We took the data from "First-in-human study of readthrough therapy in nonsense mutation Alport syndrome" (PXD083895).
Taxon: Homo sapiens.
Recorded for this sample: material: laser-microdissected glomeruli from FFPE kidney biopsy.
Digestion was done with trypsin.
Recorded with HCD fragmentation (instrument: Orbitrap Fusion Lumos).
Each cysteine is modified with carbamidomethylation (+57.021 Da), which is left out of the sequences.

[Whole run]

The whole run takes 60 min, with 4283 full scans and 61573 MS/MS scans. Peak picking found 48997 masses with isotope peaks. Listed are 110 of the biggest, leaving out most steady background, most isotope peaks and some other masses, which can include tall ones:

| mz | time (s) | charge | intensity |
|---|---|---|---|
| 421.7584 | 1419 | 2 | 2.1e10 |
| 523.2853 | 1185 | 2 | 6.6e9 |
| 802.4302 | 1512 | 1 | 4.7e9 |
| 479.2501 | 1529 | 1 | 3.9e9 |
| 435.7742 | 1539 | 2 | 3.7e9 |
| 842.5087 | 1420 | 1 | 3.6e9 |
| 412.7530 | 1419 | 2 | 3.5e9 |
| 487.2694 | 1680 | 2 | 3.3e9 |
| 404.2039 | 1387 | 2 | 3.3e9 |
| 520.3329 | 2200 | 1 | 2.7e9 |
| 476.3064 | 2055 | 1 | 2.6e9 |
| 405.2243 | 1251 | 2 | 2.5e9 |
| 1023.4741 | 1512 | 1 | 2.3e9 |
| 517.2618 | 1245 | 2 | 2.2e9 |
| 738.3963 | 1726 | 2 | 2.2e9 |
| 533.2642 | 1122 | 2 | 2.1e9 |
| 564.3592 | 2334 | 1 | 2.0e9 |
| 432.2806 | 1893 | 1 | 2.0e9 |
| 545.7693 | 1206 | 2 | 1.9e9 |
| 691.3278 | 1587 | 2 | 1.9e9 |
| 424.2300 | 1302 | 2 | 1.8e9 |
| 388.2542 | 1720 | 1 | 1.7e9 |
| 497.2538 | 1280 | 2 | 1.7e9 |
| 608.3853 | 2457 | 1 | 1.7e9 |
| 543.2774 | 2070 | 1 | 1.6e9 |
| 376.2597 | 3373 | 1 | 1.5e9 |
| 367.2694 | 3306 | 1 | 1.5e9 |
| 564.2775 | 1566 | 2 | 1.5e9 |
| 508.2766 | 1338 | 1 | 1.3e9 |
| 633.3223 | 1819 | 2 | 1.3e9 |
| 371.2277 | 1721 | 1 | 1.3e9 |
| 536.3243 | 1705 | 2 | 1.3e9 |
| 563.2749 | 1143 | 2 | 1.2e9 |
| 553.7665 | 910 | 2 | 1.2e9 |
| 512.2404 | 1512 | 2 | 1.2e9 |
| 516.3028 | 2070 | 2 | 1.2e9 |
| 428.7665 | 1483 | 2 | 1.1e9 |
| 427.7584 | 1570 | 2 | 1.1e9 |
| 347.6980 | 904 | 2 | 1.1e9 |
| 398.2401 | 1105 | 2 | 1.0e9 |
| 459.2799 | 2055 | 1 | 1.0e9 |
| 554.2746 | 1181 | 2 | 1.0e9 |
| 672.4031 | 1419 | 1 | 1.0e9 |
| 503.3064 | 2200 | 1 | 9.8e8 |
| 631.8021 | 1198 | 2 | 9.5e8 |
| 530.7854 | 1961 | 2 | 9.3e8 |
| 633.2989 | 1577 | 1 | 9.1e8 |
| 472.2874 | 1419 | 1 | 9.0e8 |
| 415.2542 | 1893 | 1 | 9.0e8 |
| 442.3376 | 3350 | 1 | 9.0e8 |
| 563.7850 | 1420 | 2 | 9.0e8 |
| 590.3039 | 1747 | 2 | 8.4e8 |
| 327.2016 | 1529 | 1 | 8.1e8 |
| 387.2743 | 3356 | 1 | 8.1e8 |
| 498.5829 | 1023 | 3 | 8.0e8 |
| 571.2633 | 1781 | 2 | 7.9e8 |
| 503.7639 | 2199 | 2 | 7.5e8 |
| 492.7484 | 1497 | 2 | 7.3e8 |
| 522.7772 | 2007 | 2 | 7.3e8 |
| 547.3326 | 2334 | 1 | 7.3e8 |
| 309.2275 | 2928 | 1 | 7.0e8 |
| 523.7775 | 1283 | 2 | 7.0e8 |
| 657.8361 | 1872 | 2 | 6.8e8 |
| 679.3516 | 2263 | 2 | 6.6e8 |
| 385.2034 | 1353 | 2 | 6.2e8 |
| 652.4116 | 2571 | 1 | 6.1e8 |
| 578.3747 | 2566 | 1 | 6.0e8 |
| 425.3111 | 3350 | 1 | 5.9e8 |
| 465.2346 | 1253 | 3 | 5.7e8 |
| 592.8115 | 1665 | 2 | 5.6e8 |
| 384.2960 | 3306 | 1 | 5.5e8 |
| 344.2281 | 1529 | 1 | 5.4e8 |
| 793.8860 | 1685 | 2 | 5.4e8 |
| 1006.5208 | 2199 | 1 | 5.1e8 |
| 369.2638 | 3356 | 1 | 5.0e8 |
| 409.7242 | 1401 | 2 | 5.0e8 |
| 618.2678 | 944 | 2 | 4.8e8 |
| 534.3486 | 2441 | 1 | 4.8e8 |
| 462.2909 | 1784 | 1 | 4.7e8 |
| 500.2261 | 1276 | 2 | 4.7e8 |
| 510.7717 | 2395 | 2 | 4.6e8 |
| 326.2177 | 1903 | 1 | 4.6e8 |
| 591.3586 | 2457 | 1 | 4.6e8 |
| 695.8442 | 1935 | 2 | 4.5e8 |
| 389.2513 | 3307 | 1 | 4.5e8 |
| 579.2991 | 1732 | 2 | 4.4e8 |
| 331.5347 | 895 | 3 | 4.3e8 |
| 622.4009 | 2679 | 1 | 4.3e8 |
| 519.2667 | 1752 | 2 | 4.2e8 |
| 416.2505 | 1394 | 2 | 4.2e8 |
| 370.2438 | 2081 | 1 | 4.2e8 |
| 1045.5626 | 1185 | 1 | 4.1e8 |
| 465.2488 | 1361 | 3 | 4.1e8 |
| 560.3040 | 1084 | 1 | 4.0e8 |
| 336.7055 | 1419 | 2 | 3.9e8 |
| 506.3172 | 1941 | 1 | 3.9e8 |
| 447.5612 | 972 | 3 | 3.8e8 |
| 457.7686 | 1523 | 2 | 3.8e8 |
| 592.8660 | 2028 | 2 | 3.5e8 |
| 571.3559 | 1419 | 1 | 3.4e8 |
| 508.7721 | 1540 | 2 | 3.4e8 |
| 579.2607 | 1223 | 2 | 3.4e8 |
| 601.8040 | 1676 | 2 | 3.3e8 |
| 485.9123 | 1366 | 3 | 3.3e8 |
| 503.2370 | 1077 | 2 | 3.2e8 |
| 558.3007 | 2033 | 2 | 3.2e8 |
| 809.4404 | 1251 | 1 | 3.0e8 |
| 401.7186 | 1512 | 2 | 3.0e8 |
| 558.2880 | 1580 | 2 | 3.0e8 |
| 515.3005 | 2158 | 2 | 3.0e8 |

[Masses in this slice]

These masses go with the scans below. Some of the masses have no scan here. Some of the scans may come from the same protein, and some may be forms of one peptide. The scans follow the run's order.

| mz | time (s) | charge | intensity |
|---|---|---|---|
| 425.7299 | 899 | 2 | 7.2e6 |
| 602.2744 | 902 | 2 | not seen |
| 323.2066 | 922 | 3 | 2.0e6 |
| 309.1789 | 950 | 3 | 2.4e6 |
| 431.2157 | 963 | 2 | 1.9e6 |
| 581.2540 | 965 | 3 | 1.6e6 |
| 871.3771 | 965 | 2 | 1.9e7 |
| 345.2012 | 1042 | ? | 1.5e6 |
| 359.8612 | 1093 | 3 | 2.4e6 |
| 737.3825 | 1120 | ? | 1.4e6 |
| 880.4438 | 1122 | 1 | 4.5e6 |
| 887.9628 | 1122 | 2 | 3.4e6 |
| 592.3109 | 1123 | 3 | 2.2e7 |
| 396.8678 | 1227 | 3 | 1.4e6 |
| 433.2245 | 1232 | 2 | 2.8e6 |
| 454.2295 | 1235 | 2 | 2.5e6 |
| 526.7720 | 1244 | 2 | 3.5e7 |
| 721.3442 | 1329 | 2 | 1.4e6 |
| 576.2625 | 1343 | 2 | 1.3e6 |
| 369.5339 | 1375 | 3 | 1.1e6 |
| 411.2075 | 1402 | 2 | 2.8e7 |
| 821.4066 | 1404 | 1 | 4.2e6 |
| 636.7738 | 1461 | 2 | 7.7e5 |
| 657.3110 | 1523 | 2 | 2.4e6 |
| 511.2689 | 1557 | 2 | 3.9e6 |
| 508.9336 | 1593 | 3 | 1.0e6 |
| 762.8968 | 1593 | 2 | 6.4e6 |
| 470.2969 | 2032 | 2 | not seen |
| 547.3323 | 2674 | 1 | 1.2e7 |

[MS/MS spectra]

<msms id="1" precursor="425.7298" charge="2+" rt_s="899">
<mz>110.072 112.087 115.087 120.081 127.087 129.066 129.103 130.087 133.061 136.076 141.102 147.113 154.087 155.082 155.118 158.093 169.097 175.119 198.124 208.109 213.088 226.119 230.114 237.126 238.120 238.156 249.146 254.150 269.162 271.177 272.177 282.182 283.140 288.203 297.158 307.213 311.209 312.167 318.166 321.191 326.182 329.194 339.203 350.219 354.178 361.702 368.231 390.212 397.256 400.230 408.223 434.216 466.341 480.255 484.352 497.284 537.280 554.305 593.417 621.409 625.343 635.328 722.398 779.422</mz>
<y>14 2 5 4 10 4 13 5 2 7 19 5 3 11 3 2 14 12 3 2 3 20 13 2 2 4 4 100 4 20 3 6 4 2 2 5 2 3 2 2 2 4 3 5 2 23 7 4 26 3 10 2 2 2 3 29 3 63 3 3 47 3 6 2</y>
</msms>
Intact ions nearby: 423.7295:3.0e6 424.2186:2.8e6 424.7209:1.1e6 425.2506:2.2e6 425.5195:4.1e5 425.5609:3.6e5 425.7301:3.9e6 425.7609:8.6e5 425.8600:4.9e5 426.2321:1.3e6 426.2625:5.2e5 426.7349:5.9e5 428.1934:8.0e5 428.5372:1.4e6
Leading candidate: QPAHLER - highly likely
From: BBSome complex member BBS7 (BBS7, Q8IWZ6)
Fragment matches:
m/z 175.119: y1
m/z 554.305: y4
m/z 625.343: y5
m/z 722.398: y6
m/z 361.702: y6^2+
m/z 226.119: b2
m/z 297.158: b3
m/z 434.216: b4
m/z 158.093: y1-NH3
m/z 537.280: y4-NH3
m/z 208.109: b2-H2O
m/z 198.124: a2
m/z 269.162: a3
m/z 110.072: imm. H
m/z 112.087: imm. R-NH3

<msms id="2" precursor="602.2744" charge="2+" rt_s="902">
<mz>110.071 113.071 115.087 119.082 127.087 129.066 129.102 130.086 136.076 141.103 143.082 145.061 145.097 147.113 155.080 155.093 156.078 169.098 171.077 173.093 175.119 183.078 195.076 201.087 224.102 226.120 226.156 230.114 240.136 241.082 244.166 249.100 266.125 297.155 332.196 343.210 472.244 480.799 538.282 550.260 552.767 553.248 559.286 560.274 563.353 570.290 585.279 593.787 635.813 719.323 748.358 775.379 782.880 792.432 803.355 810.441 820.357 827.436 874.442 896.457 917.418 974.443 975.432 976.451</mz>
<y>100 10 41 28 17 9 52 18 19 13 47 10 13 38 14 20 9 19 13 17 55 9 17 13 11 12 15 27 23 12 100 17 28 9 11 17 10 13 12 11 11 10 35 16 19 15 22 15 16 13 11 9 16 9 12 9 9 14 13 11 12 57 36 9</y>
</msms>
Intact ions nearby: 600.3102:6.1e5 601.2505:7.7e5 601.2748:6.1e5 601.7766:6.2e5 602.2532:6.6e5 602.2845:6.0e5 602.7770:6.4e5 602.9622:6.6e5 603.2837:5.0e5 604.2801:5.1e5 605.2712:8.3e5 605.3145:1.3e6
Leading candidate: TQGPTCSEPAR - almost certain
From: Laminin subunit alpha-5 (LAMA5, O15230)
Fragment matches:
m/z 175.119: y1
m/z 343.210: y3
m/z 559.286: y5
m/z 719.323: y6
m/z 820.357: y7
m/z 917.418: y8
m/z 974.443: y9
m/z 230.114: b2

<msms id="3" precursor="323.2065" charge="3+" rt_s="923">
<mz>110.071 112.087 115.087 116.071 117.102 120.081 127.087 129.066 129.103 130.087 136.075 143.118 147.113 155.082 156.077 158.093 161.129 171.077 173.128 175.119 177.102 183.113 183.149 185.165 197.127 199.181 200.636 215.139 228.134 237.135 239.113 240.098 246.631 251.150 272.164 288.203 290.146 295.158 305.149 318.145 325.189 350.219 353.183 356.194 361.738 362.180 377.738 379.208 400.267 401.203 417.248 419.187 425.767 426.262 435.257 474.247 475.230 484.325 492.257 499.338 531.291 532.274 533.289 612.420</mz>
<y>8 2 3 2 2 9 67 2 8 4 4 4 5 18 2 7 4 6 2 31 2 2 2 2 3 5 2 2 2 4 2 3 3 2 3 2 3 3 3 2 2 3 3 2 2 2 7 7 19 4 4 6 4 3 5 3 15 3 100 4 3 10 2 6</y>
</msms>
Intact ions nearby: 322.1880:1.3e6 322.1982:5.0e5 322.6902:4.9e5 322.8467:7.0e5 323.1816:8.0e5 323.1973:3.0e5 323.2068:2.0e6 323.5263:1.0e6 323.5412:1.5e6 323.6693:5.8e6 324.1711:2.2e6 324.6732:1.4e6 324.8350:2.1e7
Leading candidate: VQQLVPKR - almost certain
From: Alpha-actinin-4 (ACTN4, O43707)
Fragment matches:
m/z 175.119: y1
m/z 400.267: y3
m/z 200.636: y3^2+
m/z 499.338: y4
m/z 612.420: y5
m/z 228.134: b2
m/z 356.194: b3
m/z 158.093: y1-NH3
m/z 426.262: y7-NH3^2+
m/z 112.087: imm. R-NH3

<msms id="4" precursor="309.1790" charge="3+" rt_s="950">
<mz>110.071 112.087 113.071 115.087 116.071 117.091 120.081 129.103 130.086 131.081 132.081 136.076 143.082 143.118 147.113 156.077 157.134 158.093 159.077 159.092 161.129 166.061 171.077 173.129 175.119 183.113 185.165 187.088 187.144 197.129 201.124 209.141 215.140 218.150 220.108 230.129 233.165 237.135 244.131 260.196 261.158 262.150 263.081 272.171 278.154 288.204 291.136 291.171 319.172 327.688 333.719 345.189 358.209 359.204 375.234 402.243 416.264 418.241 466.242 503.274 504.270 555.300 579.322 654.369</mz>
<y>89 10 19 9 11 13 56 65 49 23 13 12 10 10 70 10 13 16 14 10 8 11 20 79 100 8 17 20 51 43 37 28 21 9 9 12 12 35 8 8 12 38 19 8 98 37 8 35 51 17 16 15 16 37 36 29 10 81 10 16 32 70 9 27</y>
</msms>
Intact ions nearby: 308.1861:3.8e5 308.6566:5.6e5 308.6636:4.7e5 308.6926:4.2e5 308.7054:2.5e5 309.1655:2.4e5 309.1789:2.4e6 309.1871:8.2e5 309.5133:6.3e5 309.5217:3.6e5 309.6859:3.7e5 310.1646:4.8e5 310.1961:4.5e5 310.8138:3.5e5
Leading candidate: ASLVHVGSR - almost certain
From: von Willebrand factor A domain-containing protein 1 (VWA1, Q6PCB0)
Fragment matches:
m/z 175.119: y1
m/z 262.150: y2
m/z 319.172: y3
m/z 418.241: y4
m/z 555.300: y5
m/z 278.154: y5^2+
m/z 654.369: y6
m/z 327.688: y6^2+
m/z 159.077: b2
m/z 158.093: y1-NH3
m/z 131.081: a2
m/z 244.131: int VGS
m/z 110.071: imm. H
m/z 112.087: imm. R-NH3

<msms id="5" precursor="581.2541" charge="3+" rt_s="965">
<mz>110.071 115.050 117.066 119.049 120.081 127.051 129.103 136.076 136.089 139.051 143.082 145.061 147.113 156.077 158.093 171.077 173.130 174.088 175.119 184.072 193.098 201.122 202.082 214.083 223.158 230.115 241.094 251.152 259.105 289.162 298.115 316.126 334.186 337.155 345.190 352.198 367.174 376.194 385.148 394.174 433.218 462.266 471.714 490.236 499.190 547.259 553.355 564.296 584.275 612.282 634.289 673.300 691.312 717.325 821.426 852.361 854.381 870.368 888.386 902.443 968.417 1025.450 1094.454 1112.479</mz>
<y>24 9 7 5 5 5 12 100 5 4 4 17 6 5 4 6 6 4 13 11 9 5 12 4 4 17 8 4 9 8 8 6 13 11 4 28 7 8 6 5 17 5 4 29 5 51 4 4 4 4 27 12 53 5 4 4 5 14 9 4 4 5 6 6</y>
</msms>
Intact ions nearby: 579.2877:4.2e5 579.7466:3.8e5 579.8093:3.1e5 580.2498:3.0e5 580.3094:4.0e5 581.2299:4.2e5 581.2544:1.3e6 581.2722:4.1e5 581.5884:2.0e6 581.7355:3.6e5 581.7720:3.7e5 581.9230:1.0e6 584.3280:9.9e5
Leading candidate: GGSGGGGSISGGGYGSGGGSGGR - almost certain
From: Keratin, type II cytoskeletal 2 epidermal (KRT2, P35908) (or a close relative), a common contaminant
Fragment matches:
m/z 175.119: y1
m/z 289.162: y3
m/z 376.194: y4
m/z 433.218: y5
m/z 490.236: y6
m/z 547.259: y7
m/z 634.289: y8
m/z 691.312: y9
m/z 854.381: y10
m/z 968.417: y12
m/z 1025.450: y13
m/z 1112.479: y14
m/z 115.050: b2
m/z 202.082: b3
m/z 259.105: b4
m/z 316.126: b5
m/z 717.325: b10
m/z 888.386: b13
m/z 158.093: y1-NH3
m/z 673.300: y9-H2O
m/z 337.155: y9-H2O^2+
m/z 1094.454: y14-H2O
m/z 184.072: b3-H2O
m/z 241.094: b4-H2O
m/z 298.115: b5-H2O
m/z 499.190: b8-H2O
m/z 612.282: b9-H2O
m/z 870.368: b13-H2O
m/z 174.088: a3
m/z 117.066: int GS-CO
m/z 127.051: int GS-H2O
m/z 145.061: int GS
m/z 173.130: int SI-CO
m/z 201.122: int SI
m/z 136.076: imm. Y

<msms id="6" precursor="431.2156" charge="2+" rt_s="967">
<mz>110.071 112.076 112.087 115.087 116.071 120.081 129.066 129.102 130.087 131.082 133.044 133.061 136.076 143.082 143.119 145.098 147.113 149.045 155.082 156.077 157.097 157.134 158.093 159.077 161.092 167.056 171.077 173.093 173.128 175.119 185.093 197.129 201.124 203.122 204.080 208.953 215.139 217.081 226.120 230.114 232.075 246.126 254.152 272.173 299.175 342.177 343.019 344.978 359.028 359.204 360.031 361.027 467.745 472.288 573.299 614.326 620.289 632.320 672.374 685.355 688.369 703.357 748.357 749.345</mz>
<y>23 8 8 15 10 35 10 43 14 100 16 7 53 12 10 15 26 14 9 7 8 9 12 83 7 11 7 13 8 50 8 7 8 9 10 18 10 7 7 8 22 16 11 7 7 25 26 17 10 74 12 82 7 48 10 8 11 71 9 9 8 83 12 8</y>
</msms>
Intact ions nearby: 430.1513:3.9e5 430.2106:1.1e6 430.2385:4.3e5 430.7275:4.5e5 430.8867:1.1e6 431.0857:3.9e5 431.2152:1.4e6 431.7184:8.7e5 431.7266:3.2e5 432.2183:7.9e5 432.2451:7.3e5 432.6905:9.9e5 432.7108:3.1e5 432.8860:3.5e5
Leading candidate: SAACLPSR - almost certain
From: Laminin subunit alpha-5 (LAMA5, O15230)
Fragment matches:
m/z 175.119: y1
m/z 359.204: y3
m/z 472.288: y4
m/z 632.320: y5
m/z 703.357: y6
m/z 159.077: b2
m/z 230.114: b3
m/z 158.093: y1-NH3
m/z 342.177: y3-NH3
m/z 131.082: a2
m/z 115.087: int AA-CO
m/z 143.082: int AA
m/z 157.097: int PS-CO
m/z 185.093: int PS
m/z 204.080: int AC-CO
m/z 232.075: int AC
m/z 112.087: imm. R-NH3
m/z 133.044: imm. C(cam)

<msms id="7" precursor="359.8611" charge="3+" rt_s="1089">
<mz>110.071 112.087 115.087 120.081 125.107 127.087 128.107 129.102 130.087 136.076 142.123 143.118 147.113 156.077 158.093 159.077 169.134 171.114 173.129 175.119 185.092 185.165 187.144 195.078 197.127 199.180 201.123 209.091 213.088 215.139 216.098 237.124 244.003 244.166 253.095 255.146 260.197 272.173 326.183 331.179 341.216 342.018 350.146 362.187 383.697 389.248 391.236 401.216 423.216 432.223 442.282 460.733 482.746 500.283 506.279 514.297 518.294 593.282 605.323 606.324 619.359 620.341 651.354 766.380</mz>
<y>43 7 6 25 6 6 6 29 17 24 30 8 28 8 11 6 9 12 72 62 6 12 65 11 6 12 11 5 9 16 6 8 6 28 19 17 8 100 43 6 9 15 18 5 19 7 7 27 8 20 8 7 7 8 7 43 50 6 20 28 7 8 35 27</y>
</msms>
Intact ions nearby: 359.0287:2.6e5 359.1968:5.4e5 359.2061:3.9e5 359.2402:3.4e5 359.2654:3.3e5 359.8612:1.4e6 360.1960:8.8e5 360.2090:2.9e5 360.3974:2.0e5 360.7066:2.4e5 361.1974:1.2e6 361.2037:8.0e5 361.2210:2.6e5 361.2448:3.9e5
Leading candidate: ITPDHLEPR - almost certain
From: Collagen alpha-1(VI) chain (COL6A1, P12109)
Fragment matches:
m/z 175.119: y1
m/z 272.173: y2
m/z 401.216: y3
m/z 514.297: y4
m/z 651.354: y5
m/z 326.183: y5^2+
m/z 766.380: y6
m/z 383.697: y6^2+
m/z 432.223: y7^2+
m/z 482.746: y8^2+
m/z 215.139: b2
m/z 158.093: y1-NH3
m/z 255.146: y2-NH3
m/z 423.216: y7-H2O^2+
m/z 197.127: b2-H2O
m/z 187.144: a2
m/z 185.092: int PD-CO
m/z 213.088: int PD
m/z 253.095: int DH
m/z 350.146: int PDH
m/z 110.071: imm. H
m/z 112.087: imm. R-NH3

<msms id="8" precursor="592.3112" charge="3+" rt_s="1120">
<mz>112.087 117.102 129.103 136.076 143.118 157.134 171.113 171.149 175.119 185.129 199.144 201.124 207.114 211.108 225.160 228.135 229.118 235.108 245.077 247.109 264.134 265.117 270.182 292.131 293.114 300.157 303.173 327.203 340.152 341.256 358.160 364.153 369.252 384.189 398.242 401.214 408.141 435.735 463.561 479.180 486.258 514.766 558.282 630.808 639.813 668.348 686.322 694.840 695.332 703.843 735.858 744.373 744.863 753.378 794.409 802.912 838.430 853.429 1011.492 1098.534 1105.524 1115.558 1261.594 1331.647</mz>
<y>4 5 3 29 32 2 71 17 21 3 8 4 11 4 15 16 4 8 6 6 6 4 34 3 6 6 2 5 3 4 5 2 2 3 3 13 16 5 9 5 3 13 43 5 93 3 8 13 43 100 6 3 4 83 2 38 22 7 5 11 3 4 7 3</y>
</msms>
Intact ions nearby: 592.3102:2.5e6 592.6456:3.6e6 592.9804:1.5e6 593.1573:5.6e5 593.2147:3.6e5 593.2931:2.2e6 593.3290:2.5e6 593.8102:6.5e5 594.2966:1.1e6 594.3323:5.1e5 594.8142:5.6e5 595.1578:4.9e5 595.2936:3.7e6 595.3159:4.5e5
Leading candidate: VAVVQYSGTGQQRPER - almost certain
From: Collagen alpha-1(VI) chain (COL6A1, P12109)
Fragment matches:
m/z 175.119: y1
m/z 401.214: y3
m/z 435.735: y7^2+
m/z 486.258: y8^2+
m/z 514.766: y9^2+
m/z 1115.558: y10
m/z 558.282: y10^2+
m/z 639.813: y11^2+
m/z 703.843: y12^2+
m/z 753.378: y13^2+
m/z 802.912: y14^2+
m/z 838.430: y15^2+
m/z 171.113: b2
m/z 270.182: b3
m/z 369.252: b4
m/z 384.189: y3-NH3
m/z 668.348: y5-NH3
m/z 853.429: y7-NH3
m/z 1011.492: y9-NH3
m/z 1098.534: y10-NH3
m/z 1261.594: y11-NH3
m/z 630.808: y11-H2O^2+
m/z 694.840: y12-H2O^2+
m/z 695.332: y12-NH3^2+
m/z 744.373: y13-H2O^2+
m/z 744.863: y13-NH3^2+
m/z 143.118: a2
m/z 341.256: a4
m/z 171.149: int VV-CO
m/z 199.144: int VV
m/z 228.135: int VQ
m/z 264.134: int QY-CO
m/z 292.131: int QY
m/z 327.203: int VVQ
m/z 398.242: int AVVQ
m/z 112.087: imm. R-NH3
m/z 136.076: imm. Y

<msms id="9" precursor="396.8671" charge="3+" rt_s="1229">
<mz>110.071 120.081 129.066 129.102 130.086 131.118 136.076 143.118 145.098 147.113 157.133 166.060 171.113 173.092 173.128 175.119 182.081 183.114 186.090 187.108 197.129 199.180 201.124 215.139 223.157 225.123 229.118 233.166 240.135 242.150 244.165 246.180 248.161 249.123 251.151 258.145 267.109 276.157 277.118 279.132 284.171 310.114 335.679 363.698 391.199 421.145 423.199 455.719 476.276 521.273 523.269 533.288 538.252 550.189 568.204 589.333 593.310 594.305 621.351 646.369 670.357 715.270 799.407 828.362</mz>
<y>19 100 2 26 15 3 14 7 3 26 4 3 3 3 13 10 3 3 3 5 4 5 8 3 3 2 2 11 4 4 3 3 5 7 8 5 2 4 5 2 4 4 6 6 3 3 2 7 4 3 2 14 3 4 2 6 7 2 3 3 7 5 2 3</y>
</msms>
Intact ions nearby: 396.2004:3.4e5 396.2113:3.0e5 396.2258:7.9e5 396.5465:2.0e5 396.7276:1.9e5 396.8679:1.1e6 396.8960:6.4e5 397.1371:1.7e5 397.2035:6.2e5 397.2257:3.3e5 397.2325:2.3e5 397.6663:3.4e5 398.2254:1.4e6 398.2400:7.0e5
Leading candidate: IFEEHGDLTK - almost certain
From: Serpin A12 (SERPINA12, Q8IW75)
Fragment matches:
m/z 147.113: y1
m/z 248.161: y2
m/z 476.276: y4
m/z 533.288: y5
m/z 670.357: y6
m/z 335.679: y6^2+
m/z 799.407: y7
m/z 538.252: y9^2+
m/z 828.362: b7
m/z 129.102: y1-H2O
m/z 130.086: y1-NH3
m/z 258.145: y5-H2O^2+
m/z 455.719: y8-H2O^2+
m/z 233.166: a2
m/z 391.199: precursor-NH3^3+
m/z 197.129: int LT-H2O
m/z 201.124: int DL-CO
m/z 215.139: int LT
m/z 229.118: int DL
m/z 249.123: int FE-CO
m/z 267.109: int EH
m/z 277.118: int FE
m/z 310.114: int HGD
m/z 423.199: int HGDL
m/z 110.071: imm. H
m/z 120.081: imm. F

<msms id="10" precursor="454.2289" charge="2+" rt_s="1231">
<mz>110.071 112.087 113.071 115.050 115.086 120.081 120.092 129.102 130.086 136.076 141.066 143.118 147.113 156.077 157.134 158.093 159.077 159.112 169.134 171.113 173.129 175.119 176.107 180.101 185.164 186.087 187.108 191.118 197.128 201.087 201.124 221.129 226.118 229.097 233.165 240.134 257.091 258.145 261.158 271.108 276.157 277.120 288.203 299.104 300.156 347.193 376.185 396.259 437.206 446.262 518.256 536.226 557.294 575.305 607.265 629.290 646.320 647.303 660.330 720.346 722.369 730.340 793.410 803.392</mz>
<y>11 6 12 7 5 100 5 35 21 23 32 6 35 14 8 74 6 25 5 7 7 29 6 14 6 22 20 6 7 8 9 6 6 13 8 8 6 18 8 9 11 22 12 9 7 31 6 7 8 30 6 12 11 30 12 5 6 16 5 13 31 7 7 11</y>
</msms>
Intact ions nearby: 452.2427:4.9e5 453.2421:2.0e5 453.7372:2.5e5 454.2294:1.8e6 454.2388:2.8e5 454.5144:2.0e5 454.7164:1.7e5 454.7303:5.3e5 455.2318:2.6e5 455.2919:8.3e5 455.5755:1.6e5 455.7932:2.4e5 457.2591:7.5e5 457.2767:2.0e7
Leading candidate: NAFEVAEK - almost certain
From: Alpha-actinin-4 (ACTN4, O43707)
Fragment matches:
m/z 147.113: y1
m/z 276.157: y2
m/z 347.193: y3
m/z 446.262: y4
m/z 575.305: y5
m/z 722.369: y6
m/z 793.410: y7
m/z 186.087: b2
m/z 129.102: y1-H2O
m/z 130.086: y1-NH3
m/z 258.145: y2-H2O
m/z 557.294: y5-H2O
m/z 158.093: a2
m/z 143.118: int VA-CO
m/z 171.113: int VA
m/z 201.087: int AE
m/z 277.120: int FE
m/z 300.156: int EVA
m/z 376.185: int FEV
m/z 120.081: imm. F

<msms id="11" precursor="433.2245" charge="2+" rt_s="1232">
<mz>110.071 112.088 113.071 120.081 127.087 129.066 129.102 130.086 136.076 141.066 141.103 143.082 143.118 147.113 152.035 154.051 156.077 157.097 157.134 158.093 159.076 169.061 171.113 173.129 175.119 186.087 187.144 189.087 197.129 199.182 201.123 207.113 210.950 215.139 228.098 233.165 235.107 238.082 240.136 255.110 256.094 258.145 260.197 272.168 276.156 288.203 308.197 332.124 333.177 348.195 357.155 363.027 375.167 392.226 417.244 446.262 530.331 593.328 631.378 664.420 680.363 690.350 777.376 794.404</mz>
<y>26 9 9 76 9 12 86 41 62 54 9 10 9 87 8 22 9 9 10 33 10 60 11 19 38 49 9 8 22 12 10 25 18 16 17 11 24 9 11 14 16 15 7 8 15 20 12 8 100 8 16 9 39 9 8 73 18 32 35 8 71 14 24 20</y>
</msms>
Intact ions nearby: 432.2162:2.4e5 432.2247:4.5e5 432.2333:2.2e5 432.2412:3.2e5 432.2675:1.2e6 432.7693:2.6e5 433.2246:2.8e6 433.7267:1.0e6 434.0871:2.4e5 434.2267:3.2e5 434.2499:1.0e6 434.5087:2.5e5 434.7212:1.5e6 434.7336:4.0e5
Leading candidate: ANSFLGEK - almost certain
From: Complement C4-A (C4A, P0C0L4)
Fragment matches:
m/z 147.113: y1
m/z 276.156: y2
m/z 333.177: y3
m/z 446.262: y4
m/z 593.328: y5
m/z 680.363: y6
m/z 794.404: y7
m/z 186.087: b2
m/z 129.102: y1-H2O
m/z 130.086: y1-NH3
m/z 258.145: y2-H2O
m/z 777.376: y7-NH3
m/z 169.061: b2-NH3
m/z 255.110: b3-H2O
m/z 256.094: b3-NH3
m/z 158.093: a2
m/z 143.118: int LG-CO
m/z 171.113: int LG
m/z 207.113: int SF-CO
m/z 235.107: int SF
m/z 348.195: int SFL
m/z 120.081: imm. F

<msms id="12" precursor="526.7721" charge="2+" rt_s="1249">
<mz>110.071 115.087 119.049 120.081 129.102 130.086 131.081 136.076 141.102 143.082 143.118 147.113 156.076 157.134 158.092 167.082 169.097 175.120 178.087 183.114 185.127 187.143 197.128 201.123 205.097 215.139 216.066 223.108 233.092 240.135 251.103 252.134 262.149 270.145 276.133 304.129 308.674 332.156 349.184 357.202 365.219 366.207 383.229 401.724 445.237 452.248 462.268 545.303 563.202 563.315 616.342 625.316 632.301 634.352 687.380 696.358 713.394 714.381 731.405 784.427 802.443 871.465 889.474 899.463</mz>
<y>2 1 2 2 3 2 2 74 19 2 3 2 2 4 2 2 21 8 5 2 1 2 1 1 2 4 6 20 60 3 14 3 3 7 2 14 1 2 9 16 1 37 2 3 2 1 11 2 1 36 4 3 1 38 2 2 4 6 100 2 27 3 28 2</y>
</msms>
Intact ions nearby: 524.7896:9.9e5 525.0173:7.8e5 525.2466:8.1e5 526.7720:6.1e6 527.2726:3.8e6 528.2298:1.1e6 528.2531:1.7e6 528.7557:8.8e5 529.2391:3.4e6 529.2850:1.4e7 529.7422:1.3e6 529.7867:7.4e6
Leading candidate: YSAPATLSSR - almost certain
From: PDZ and LIM domain protein 2 (PDLIM2, Q96JY6)
Fragment matches:
m/z 175.120: y1
m/z 262.149: y2
m/z 349.184: y3
m/z 462.268: y4
m/z 563.315: y5
m/z 634.352: y6
m/z 731.405: y7
m/z 366.207: y7^2+
m/z 802.443: y8
m/z 401.724: y8^2+
m/z 889.474: y9
m/z 445.237: y9^2+
m/z 251.103: b2
m/z 158.092: y1-NH3
m/z 332.156: y3-NH3
m/z 545.303: y5-H2O
m/z 616.342: y6-H2O
m/z 308.674: y6-H2O^2+
m/z 713.394: y7-H2O
m/z 714.381: y7-NH3
m/z 357.202: y7-H2O^2+
m/z 784.427: y8-H2O
m/z 871.465: y9-H2O
m/z 233.092: b2-H2O
m/z 304.129: b3-H2O
m/z 223.108: a2
m/z 141.102: int AP-CO
m/z 169.097: int AP
m/z 183.114: int LS-H2O
m/z 187.143: int TL-CO
m/z 197.128: int TL-H2O
m/z 201.123: int LS
m/z 215.139: int TL
m/z 240.135: int APA
m/z 252.134: int PAT-H2O
m/z 270.145: int PAT
m/z 383.229: int PATL
m/z 136.076: imm. Y

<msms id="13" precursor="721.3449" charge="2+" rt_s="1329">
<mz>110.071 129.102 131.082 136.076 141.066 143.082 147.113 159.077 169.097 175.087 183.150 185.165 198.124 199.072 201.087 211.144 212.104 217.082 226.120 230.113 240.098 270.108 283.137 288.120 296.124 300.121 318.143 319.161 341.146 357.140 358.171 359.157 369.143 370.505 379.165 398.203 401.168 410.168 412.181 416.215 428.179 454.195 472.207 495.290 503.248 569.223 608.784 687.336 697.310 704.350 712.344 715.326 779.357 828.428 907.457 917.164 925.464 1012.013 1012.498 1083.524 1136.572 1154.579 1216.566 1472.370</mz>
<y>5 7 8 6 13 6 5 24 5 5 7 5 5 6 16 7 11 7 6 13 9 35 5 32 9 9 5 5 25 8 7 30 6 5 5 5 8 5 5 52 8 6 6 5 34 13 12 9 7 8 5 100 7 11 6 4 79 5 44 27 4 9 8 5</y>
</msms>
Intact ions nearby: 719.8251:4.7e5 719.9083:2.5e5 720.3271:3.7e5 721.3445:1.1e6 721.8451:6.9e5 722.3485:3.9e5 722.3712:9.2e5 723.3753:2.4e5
Leading candidate: ASEAASPLPDSPGDK - almost certain
From: Tensin-3 (TNS3, Q68CZ2)
Fragment matches:
m/z 147.113: y1
m/z 319.161: y3
m/z 416.215: y4
m/z 503.248: y5
m/z 715.326: y7
m/z 358.171: y7^2+
m/z 925.464: y9
m/z 1012.498: y10
m/z 1083.524: y11
m/z 1154.579: y12
m/z 159.077: b2
m/z 288.120: b3
m/z 359.157: b4
m/z 129.102: y1-H2O
m/z 398.203: y4-H2O
m/z 697.310: y7-H2O
m/z 907.457: y9-H2O
m/z 141.066: b2-H2O
m/z 270.108: b3-H2O
m/z 341.146: b4-H2O
m/z 412.181: b5-H2O
m/z 131.082: a2
m/z 712.344: precursor-H2O^2+
m/z 143.082: int AA
m/z 183.150: int PL-CO
m/z 199.072: int SE-H2O
m/z 201.087: int EA
m/z 211.144: int PL
m/z 212.104: int AAS-H2O
m/z 217.082: int SE
m/z 230.113: int AAS
m/z 300.121: int PDS
m/z 357.140: int DSPG
m/z 454.195: int PDSPG
m/z 569.223: int PDSPGD

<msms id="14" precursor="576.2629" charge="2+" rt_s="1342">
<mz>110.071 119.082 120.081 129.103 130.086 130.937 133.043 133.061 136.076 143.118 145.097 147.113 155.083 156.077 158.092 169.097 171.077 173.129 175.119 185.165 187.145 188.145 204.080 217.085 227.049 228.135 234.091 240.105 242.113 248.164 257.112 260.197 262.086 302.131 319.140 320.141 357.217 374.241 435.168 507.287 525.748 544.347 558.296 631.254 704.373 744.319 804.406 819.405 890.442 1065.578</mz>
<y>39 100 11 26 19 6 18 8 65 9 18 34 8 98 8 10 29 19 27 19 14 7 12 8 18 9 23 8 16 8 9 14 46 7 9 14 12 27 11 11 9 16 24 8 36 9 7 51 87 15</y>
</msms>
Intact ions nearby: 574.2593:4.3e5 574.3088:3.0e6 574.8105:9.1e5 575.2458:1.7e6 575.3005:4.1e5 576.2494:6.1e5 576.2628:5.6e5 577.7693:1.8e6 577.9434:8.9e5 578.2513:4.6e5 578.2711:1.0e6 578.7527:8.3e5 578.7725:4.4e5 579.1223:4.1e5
Leading candidate: TCADCGLNLK - almost certain
From: PDZ and LIM domain protein 2 (PDLIM2, Q96JY6)
Fragment matches:
m/z 147.113: y1
m/z 260.197: y2
m/z 374.241: y3
m/z 544.347: y5
m/z 704.373: y6
m/z 819.405: y7
m/z 890.442: y8
m/z 262.086: b2
m/z 129.103: y1-H2O
m/z 130.086: y1-NH3
m/z 357.217: y3-NH3
m/z 234.091: a2
m/z 133.043: imm. C(cam)

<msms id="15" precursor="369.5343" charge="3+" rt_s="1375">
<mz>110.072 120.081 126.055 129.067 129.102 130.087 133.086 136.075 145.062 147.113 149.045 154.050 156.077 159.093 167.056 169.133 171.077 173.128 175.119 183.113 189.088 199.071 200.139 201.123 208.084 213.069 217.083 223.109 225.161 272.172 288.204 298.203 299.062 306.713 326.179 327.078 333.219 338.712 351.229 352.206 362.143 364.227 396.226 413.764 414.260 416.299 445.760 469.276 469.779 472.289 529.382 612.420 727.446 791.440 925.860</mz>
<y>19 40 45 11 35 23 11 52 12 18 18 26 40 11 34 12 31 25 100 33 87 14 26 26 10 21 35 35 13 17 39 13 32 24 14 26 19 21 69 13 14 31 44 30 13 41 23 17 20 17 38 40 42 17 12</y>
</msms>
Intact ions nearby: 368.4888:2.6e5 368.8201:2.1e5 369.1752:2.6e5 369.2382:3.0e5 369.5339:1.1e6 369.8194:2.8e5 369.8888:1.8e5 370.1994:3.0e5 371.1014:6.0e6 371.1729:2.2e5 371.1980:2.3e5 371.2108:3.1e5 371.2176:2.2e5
Leading candidate: SEVDM(+15.99)LKIR - almost certain
From: Annexin A2 (ANXA2, P07355) (or a close relative)
Fragment matches:
m/z 175.119: y1
m/z 288.204: y2
m/z 416.299: y3
m/z 529.382: y4
m/z 338.712: y5^2+
m/z 791.440: y6
m/z 396.226: y6^2+
m/z 445.760: y7^2+
m/z 217.083: b2
m/z 200.139: y3-NH3^2+
m/z 612.420: y5-CH4SO
m/z 306.713: y5-CH4SO^2+
m/z 727.446: y6-CH4SO
m/z 364.227: y6-CH4SO^2+
m/z 413.764: y7-CH4SO^2+
m/z 199.071: b2-H2O
m/z 189.088: a2

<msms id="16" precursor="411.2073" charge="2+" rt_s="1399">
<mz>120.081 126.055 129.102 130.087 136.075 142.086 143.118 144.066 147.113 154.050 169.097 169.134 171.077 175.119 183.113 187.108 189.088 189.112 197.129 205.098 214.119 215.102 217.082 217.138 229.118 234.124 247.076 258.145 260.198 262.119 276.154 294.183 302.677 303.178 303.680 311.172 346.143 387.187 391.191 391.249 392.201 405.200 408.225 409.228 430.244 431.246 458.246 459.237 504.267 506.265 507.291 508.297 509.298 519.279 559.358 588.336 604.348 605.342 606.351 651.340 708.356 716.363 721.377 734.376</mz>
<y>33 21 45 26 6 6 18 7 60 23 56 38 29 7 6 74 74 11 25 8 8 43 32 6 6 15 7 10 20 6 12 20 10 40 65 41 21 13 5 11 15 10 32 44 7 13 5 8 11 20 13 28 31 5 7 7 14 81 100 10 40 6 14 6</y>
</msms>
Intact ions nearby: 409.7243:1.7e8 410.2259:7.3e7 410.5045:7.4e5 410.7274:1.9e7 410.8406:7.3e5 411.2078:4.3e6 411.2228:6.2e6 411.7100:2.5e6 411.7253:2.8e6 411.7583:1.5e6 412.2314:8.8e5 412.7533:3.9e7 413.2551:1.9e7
Leading candidate: SEVDMLK - almost certain
From: Annexin A2 (ANXA2, P07355) (or a close relative)
Fragment matches:
m/z 147.113: y1
m/z 260.198: y2
m/z 506.265: y4
m/z 734.376: y6
m/z 217.082: b2
m/z 129.102: y1-H2O
m/z 130.087: y1-NH3
m/z 716.363: y6-H2O
m/z 189.088: a2
m/z 346.143: int VDM

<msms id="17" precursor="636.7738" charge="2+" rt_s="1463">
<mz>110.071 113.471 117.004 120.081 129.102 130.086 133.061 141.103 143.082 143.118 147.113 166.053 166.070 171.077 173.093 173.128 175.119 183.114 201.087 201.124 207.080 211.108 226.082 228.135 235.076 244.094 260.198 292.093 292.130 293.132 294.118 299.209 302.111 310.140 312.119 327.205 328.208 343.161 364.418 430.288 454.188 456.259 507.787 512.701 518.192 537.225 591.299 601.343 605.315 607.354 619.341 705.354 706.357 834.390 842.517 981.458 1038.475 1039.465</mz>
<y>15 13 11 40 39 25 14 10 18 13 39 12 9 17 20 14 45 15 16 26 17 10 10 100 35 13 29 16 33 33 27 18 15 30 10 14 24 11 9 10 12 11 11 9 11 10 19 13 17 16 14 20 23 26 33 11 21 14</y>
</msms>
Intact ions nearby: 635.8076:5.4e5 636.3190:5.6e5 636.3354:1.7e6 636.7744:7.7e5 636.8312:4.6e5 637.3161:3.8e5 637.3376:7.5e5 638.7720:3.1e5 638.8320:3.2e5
Leading candidate: M(+15.99)SGFNETDDLK - almost certain
From: Plastin-3 (PLS3, P13797)
Fragment matches:
m/z 147.113: y1
m/z 260.198: y2
m/z 591.299: y5
m/z 834.390: y7
m/z 981.458: y8
m/z 1038.475: y9
m/z 235.076: b2
m/z 292.093: b3
m/z 129.102: y1-H2O
m/z 130.086: y1-NH3
m/z 171.077: b2-CH4SO
m/z 207.080: a2
m/z 292.130: int SGF
m/z 120.081: imm. F

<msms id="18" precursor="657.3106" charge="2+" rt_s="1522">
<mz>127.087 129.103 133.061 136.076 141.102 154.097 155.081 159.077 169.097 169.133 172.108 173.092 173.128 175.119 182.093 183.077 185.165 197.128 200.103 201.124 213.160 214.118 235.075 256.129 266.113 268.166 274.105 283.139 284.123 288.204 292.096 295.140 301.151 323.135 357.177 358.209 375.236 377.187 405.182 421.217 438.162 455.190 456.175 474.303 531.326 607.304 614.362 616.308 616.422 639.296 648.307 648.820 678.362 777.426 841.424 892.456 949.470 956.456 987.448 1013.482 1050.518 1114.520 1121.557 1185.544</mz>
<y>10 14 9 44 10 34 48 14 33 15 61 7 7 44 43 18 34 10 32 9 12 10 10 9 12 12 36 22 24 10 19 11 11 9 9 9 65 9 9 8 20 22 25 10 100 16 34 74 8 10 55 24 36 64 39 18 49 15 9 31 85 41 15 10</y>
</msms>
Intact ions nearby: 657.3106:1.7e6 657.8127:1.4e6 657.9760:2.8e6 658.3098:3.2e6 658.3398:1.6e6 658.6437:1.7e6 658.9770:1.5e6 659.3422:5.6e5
Leading candidate: QATGDYM(+15.99)GVSLR - almost certain
From: Laminin subunit alpha-5 (LAMA5, O15230)
Fragment matches:
m/z 175.119: y1
m/z 288.204: y2
m/z 375.236: y3
m/z 474.303: y4
m/z 531.326: y5
m/z 678.362: y6
m/z 841.424: y7
m/z 421.217: y7^2+
m/z 956.456: y8
m/z 1013.482: y9
m/z 1114.520: y10
m/z 200.103: b2
m/z 301.151: b3
m/z 358.209: y3-NH3
m/z 614.362: y6-CH4SO
m/z 777.426: y7-CH4SO
m/z 892.456: y8-CH4SO
m/z 949.470: y9-CH4SO
m/z 1050.518: y10-CH4SO
m/z 1121.557: y11-CH4SO
m/z 182.093: b2-H2O
m/z 183.077: b2-NH3
m/z 283.139: b3-H2O
m/z 284.123: b3-NH3
m/z 455.190: b5-H2O
m/z 456.175: b5-NH3
m/z 172.108: a2
m/z 648.307: precursor-H2O^2+
m/z 155.081: int AT-H2O
m/z 159.077: int TG
m/z 173.092: int AT
m/z 173.128: int SL-CO
m/z 201.124: int SL
m/z 274.105: int TGD
m/z 136.076: imm. Y

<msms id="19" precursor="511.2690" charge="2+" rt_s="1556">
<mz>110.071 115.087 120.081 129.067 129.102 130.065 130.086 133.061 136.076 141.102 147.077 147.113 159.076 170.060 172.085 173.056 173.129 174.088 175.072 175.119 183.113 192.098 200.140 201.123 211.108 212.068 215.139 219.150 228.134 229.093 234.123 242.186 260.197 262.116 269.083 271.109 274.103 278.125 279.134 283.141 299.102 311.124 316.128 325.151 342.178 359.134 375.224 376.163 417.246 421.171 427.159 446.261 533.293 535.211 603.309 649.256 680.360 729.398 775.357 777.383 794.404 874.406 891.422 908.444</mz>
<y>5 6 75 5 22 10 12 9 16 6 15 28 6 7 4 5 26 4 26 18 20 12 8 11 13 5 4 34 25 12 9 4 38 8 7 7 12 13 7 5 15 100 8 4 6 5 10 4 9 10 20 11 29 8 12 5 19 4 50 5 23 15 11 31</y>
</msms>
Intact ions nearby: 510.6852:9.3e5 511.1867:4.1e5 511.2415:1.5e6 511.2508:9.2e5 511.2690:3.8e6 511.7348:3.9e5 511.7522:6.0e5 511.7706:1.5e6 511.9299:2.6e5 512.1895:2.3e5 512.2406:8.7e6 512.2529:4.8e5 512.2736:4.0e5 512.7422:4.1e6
Leading candidate: INNFSADIK - almost certain
From: Plastin-3 (PLS3, P13797)
Fragment matches:
m/z 147.113: y1
m/z 260.197: y2
m/z 375.224: y3
m/z 446.261: y4
m/z 533.293: y5
m/z 680.360: y6
m/z 794.404: y7
m/z 908.444: y8
m/z 228.134: b2
m/z 342.178: b3
m/z 129.102: y1-H2O
m/z 130.086: y1-NH3
m/z 242.186: y2-H2O
m/z 777.383: y7-NH3
m/z 891.422: y8-NH3
m/z 211.108: b2-NH3
m/z 325.151: b3-NH3
m/z 200.140: a2
m/z 274.103: int SAD
m/z 376.163: int NNF
m/z 421.171: int FSAD
m/z 120.081: imm. F

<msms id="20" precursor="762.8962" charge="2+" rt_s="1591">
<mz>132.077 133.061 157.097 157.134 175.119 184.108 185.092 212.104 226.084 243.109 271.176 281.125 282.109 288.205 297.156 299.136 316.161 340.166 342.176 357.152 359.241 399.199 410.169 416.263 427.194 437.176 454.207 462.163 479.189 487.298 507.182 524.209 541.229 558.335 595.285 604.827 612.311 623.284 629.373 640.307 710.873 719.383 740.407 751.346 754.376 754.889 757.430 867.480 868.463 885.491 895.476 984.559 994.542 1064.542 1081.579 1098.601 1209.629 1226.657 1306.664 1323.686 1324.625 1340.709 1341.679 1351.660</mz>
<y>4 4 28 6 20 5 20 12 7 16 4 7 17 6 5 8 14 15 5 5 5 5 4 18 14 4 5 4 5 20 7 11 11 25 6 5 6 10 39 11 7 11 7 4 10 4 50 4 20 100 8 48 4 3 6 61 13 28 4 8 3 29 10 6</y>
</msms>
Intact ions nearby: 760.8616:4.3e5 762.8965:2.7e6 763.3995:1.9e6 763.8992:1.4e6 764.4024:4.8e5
Leading candidate: SPNQNVQQAAAGALR - almost certain
From: Plakophilin-1 (PKP1, Q13835)
Fragment matches:
m/z 175.119: y1
m/z 288.205: y2
m/z 359.241: y3
m/z 416.263: y4
m/z 487.298: y5
m/z 558.335: y6
m/z 629.373: y7
m/z 757.430: y8
m/z 885.491: y9
m/z 984.559: y10
m/z 1098.601: y11
m/z 1226.657: y12
m/z 1340.709: y13
m/z 719.383: y14^2+
m/z 185.092: b2
m/z 299.136: b3
m/z 427.194: b4
m/z 640.307: b6
m/z 271.176: y2-NH3
m/z 740.407: y8-NH3
m/z 868.463: y9-NH3
m/z 1081.579: y11-NH3
m/z 1209.629: y12-NH3
m/z 1323.686: y13-NH3
m/z 710.873: y14-NH3^2+
m/z 281.125: b3-H2O
m/z 282.109: b3-NH3
m/z 410.169: b4-NH3
m/z 524.209: b5-NH3
m/z 623.284: b6-NH3
m/z 751.346: b7-NH3
m/z 157.097: a2
m/z 399.199: a4
m/z 612.311: a6
m/z 184.108: int PN-CO
m/z 212.104: int PN
m/z 243.109: int NQ
m/z 342.176: int QNV
m/z 357.152: int NQN
m/z 454.207: int PNQN

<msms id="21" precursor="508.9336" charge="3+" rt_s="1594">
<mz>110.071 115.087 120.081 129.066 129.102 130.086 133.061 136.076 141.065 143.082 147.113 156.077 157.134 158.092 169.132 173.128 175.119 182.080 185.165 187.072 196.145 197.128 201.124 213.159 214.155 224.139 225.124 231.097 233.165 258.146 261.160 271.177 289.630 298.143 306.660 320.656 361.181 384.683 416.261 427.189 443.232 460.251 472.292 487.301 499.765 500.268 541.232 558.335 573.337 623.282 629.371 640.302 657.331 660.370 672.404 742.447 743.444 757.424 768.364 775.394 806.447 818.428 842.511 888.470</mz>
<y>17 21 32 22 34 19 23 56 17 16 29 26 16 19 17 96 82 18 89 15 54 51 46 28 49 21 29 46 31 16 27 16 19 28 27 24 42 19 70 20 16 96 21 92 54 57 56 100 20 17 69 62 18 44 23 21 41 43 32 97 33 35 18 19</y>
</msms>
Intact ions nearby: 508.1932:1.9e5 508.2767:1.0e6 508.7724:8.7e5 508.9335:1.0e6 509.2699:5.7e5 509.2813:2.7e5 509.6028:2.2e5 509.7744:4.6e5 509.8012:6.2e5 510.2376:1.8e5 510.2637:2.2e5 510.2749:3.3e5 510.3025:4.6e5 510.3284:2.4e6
Same neutral mass as scan 20, at another charge and at about the same time. Shared peaks include that scan's b4, b6, y1, y4, y5, y6, y7 and y8.
Leading candidate: SPNQNVQQAAAGALR - almost certain
From: Plakophilin-1 (PKP1, Q13835)
Fragment matches:
m/z 175.119: y1
m/z 416.261: y4
m/z 487.301: y5
m/z 558.335: y6
m/z 629.371: y7
m/z 757.424: y8
m/z 427.189: b4
m/z 541.232: b5
m/z 640.302: b6
m/z 768.364: b7
m/z 158.092: y1-NH3
m/z 271.177: y2-NH3
m/z 623.282: b6-NH3
Looks chimeric with: QLDSIVGER, charge 2, m/z 508.77; its peaks: y3 361.181, y4 460.251, y5 573.337, y6 660.370, y7 775.394

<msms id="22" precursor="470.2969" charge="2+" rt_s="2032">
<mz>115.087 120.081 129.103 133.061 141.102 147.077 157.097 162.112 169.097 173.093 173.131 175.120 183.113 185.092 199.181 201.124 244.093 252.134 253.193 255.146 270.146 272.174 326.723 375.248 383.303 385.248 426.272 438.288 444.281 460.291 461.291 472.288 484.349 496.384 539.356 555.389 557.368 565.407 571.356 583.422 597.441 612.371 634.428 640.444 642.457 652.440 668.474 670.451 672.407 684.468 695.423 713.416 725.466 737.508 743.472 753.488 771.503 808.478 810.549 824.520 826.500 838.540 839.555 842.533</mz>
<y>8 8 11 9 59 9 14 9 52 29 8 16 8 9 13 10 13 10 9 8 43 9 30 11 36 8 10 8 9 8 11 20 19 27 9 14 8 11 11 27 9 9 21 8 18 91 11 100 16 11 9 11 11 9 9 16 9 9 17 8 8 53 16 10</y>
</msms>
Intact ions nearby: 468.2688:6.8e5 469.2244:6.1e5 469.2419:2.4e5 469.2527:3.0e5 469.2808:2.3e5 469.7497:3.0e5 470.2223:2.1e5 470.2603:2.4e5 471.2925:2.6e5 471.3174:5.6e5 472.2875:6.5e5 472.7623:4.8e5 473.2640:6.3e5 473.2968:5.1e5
Leading candidate: LTLGLPTPK - about even
From: Jhy protein homolog (JHY, Q6NUN7), if the peptide is right
Fragment matches:
m/z 612.371: y6
m/z 725.466: y7
m/z 826.500: y8
m/z 385.248: b4
m/z 129.103: y1-H2O
m/z 808.478: y8-H2O
m/z 461.291: precursor-H2O^2+

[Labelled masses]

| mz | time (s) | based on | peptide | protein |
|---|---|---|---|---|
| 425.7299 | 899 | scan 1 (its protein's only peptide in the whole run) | QPAHLER | BBS7 (rests on one peptide) |
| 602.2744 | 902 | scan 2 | TQGPTCSEPAR | LAMA5 |
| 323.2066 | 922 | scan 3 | VQQLVPKR | ACTN4 |
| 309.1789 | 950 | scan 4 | ASLVHVGSR | VWA1 |
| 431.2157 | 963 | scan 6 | SAACLPSR | LAMA5 |
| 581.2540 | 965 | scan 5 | GGSGGGGSISGGGYGSGGGSGGR | KRT2 (or a close relative), a contaminant |
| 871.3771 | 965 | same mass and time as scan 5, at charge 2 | GGSGGGGSISGGGYGSGGGSGGR | KRT2 (or a close relative), a contaminant |
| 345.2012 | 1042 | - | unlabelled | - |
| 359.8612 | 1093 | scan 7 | ITPDHLEPR | COL6A1 |
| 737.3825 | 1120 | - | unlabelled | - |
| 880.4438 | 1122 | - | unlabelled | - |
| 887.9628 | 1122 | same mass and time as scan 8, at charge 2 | VAVVQYSGTGQQRPER | COL6A1 |
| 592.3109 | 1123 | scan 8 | VAVVQYSGTGQQRPER | COL6A1 |
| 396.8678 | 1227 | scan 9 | IFEEHGDLTK | SERPINA12 |
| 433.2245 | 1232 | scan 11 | ANSFLGEK | C4A |
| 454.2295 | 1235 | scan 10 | NAFEVAEK | ACTN4 |
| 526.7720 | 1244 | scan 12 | YSAPATLSSR | PDLIM2 |
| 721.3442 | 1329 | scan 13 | ASEAASPLPDSPGDK | TNS3 |
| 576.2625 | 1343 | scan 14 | TCADCGLNLK | PDLIM2 |
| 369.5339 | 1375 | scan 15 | SEVDM(+15.99)LKIR | ANXA2 (or a close relative) |
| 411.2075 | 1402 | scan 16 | SEVDMLK | ANXA2 (or a close relative) |
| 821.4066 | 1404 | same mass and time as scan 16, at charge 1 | SEVDMLK | ANXA2 (or a close relative) |
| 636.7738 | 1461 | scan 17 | M(+15.99)SGFNETDDLK | PLS3 |
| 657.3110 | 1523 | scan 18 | QATGDYM(+15.99)GVSLR | LAMA5 |
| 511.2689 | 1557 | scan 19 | INNFSADIK | PLS3 |
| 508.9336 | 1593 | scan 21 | SPNQNVQQAAAGALR | PKP1 |
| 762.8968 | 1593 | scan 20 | SPNQNVQQAAAGALR | PKP1 |
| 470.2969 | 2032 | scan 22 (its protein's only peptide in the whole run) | LTLGLPTPK (uncertain) | JHY, if the peptide is right (rests on one peptide) |
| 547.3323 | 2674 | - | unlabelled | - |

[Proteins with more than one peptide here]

- Scans 2, 6 and 18: 3 peptides of Laminin subunit alpha-5 (LAMA5, O15230). These scans cover residues 854-864, 1217-1224 and 2789-2800 of its 3695 residues.
- Scans 3 and 10: 2 peptides of Alpha-actinin-4 (ACTN4, O43707). These scans cover residues 226-233 and 626-633 of its 911 residues.
- Scans 7 and 8: 2 peptides of Collagen alpha-1(VI) chain (COL6A1, P12109). These scans cover residues 191-199 and 873-888 of its 1028 residues.
- Scans 12 and 14: 2 peptides of PDZ and LIM domain protein 2 (PDLIM2, Q96JY6). These scans cover residues 312-321 and 342-351 of its 352 residues.
- Scans 15 and 16: 2 peptides of Annexin A2 (ANXA2, P07355). These scans cover residues 296-304 of its 339 residues. Each could also come from a close relative.
- Scans 17 and 19: 2 peptides of Plastin-3 (PLS3, P13797). These scans cover residues 289-297 and 325-335 of its 630 residues.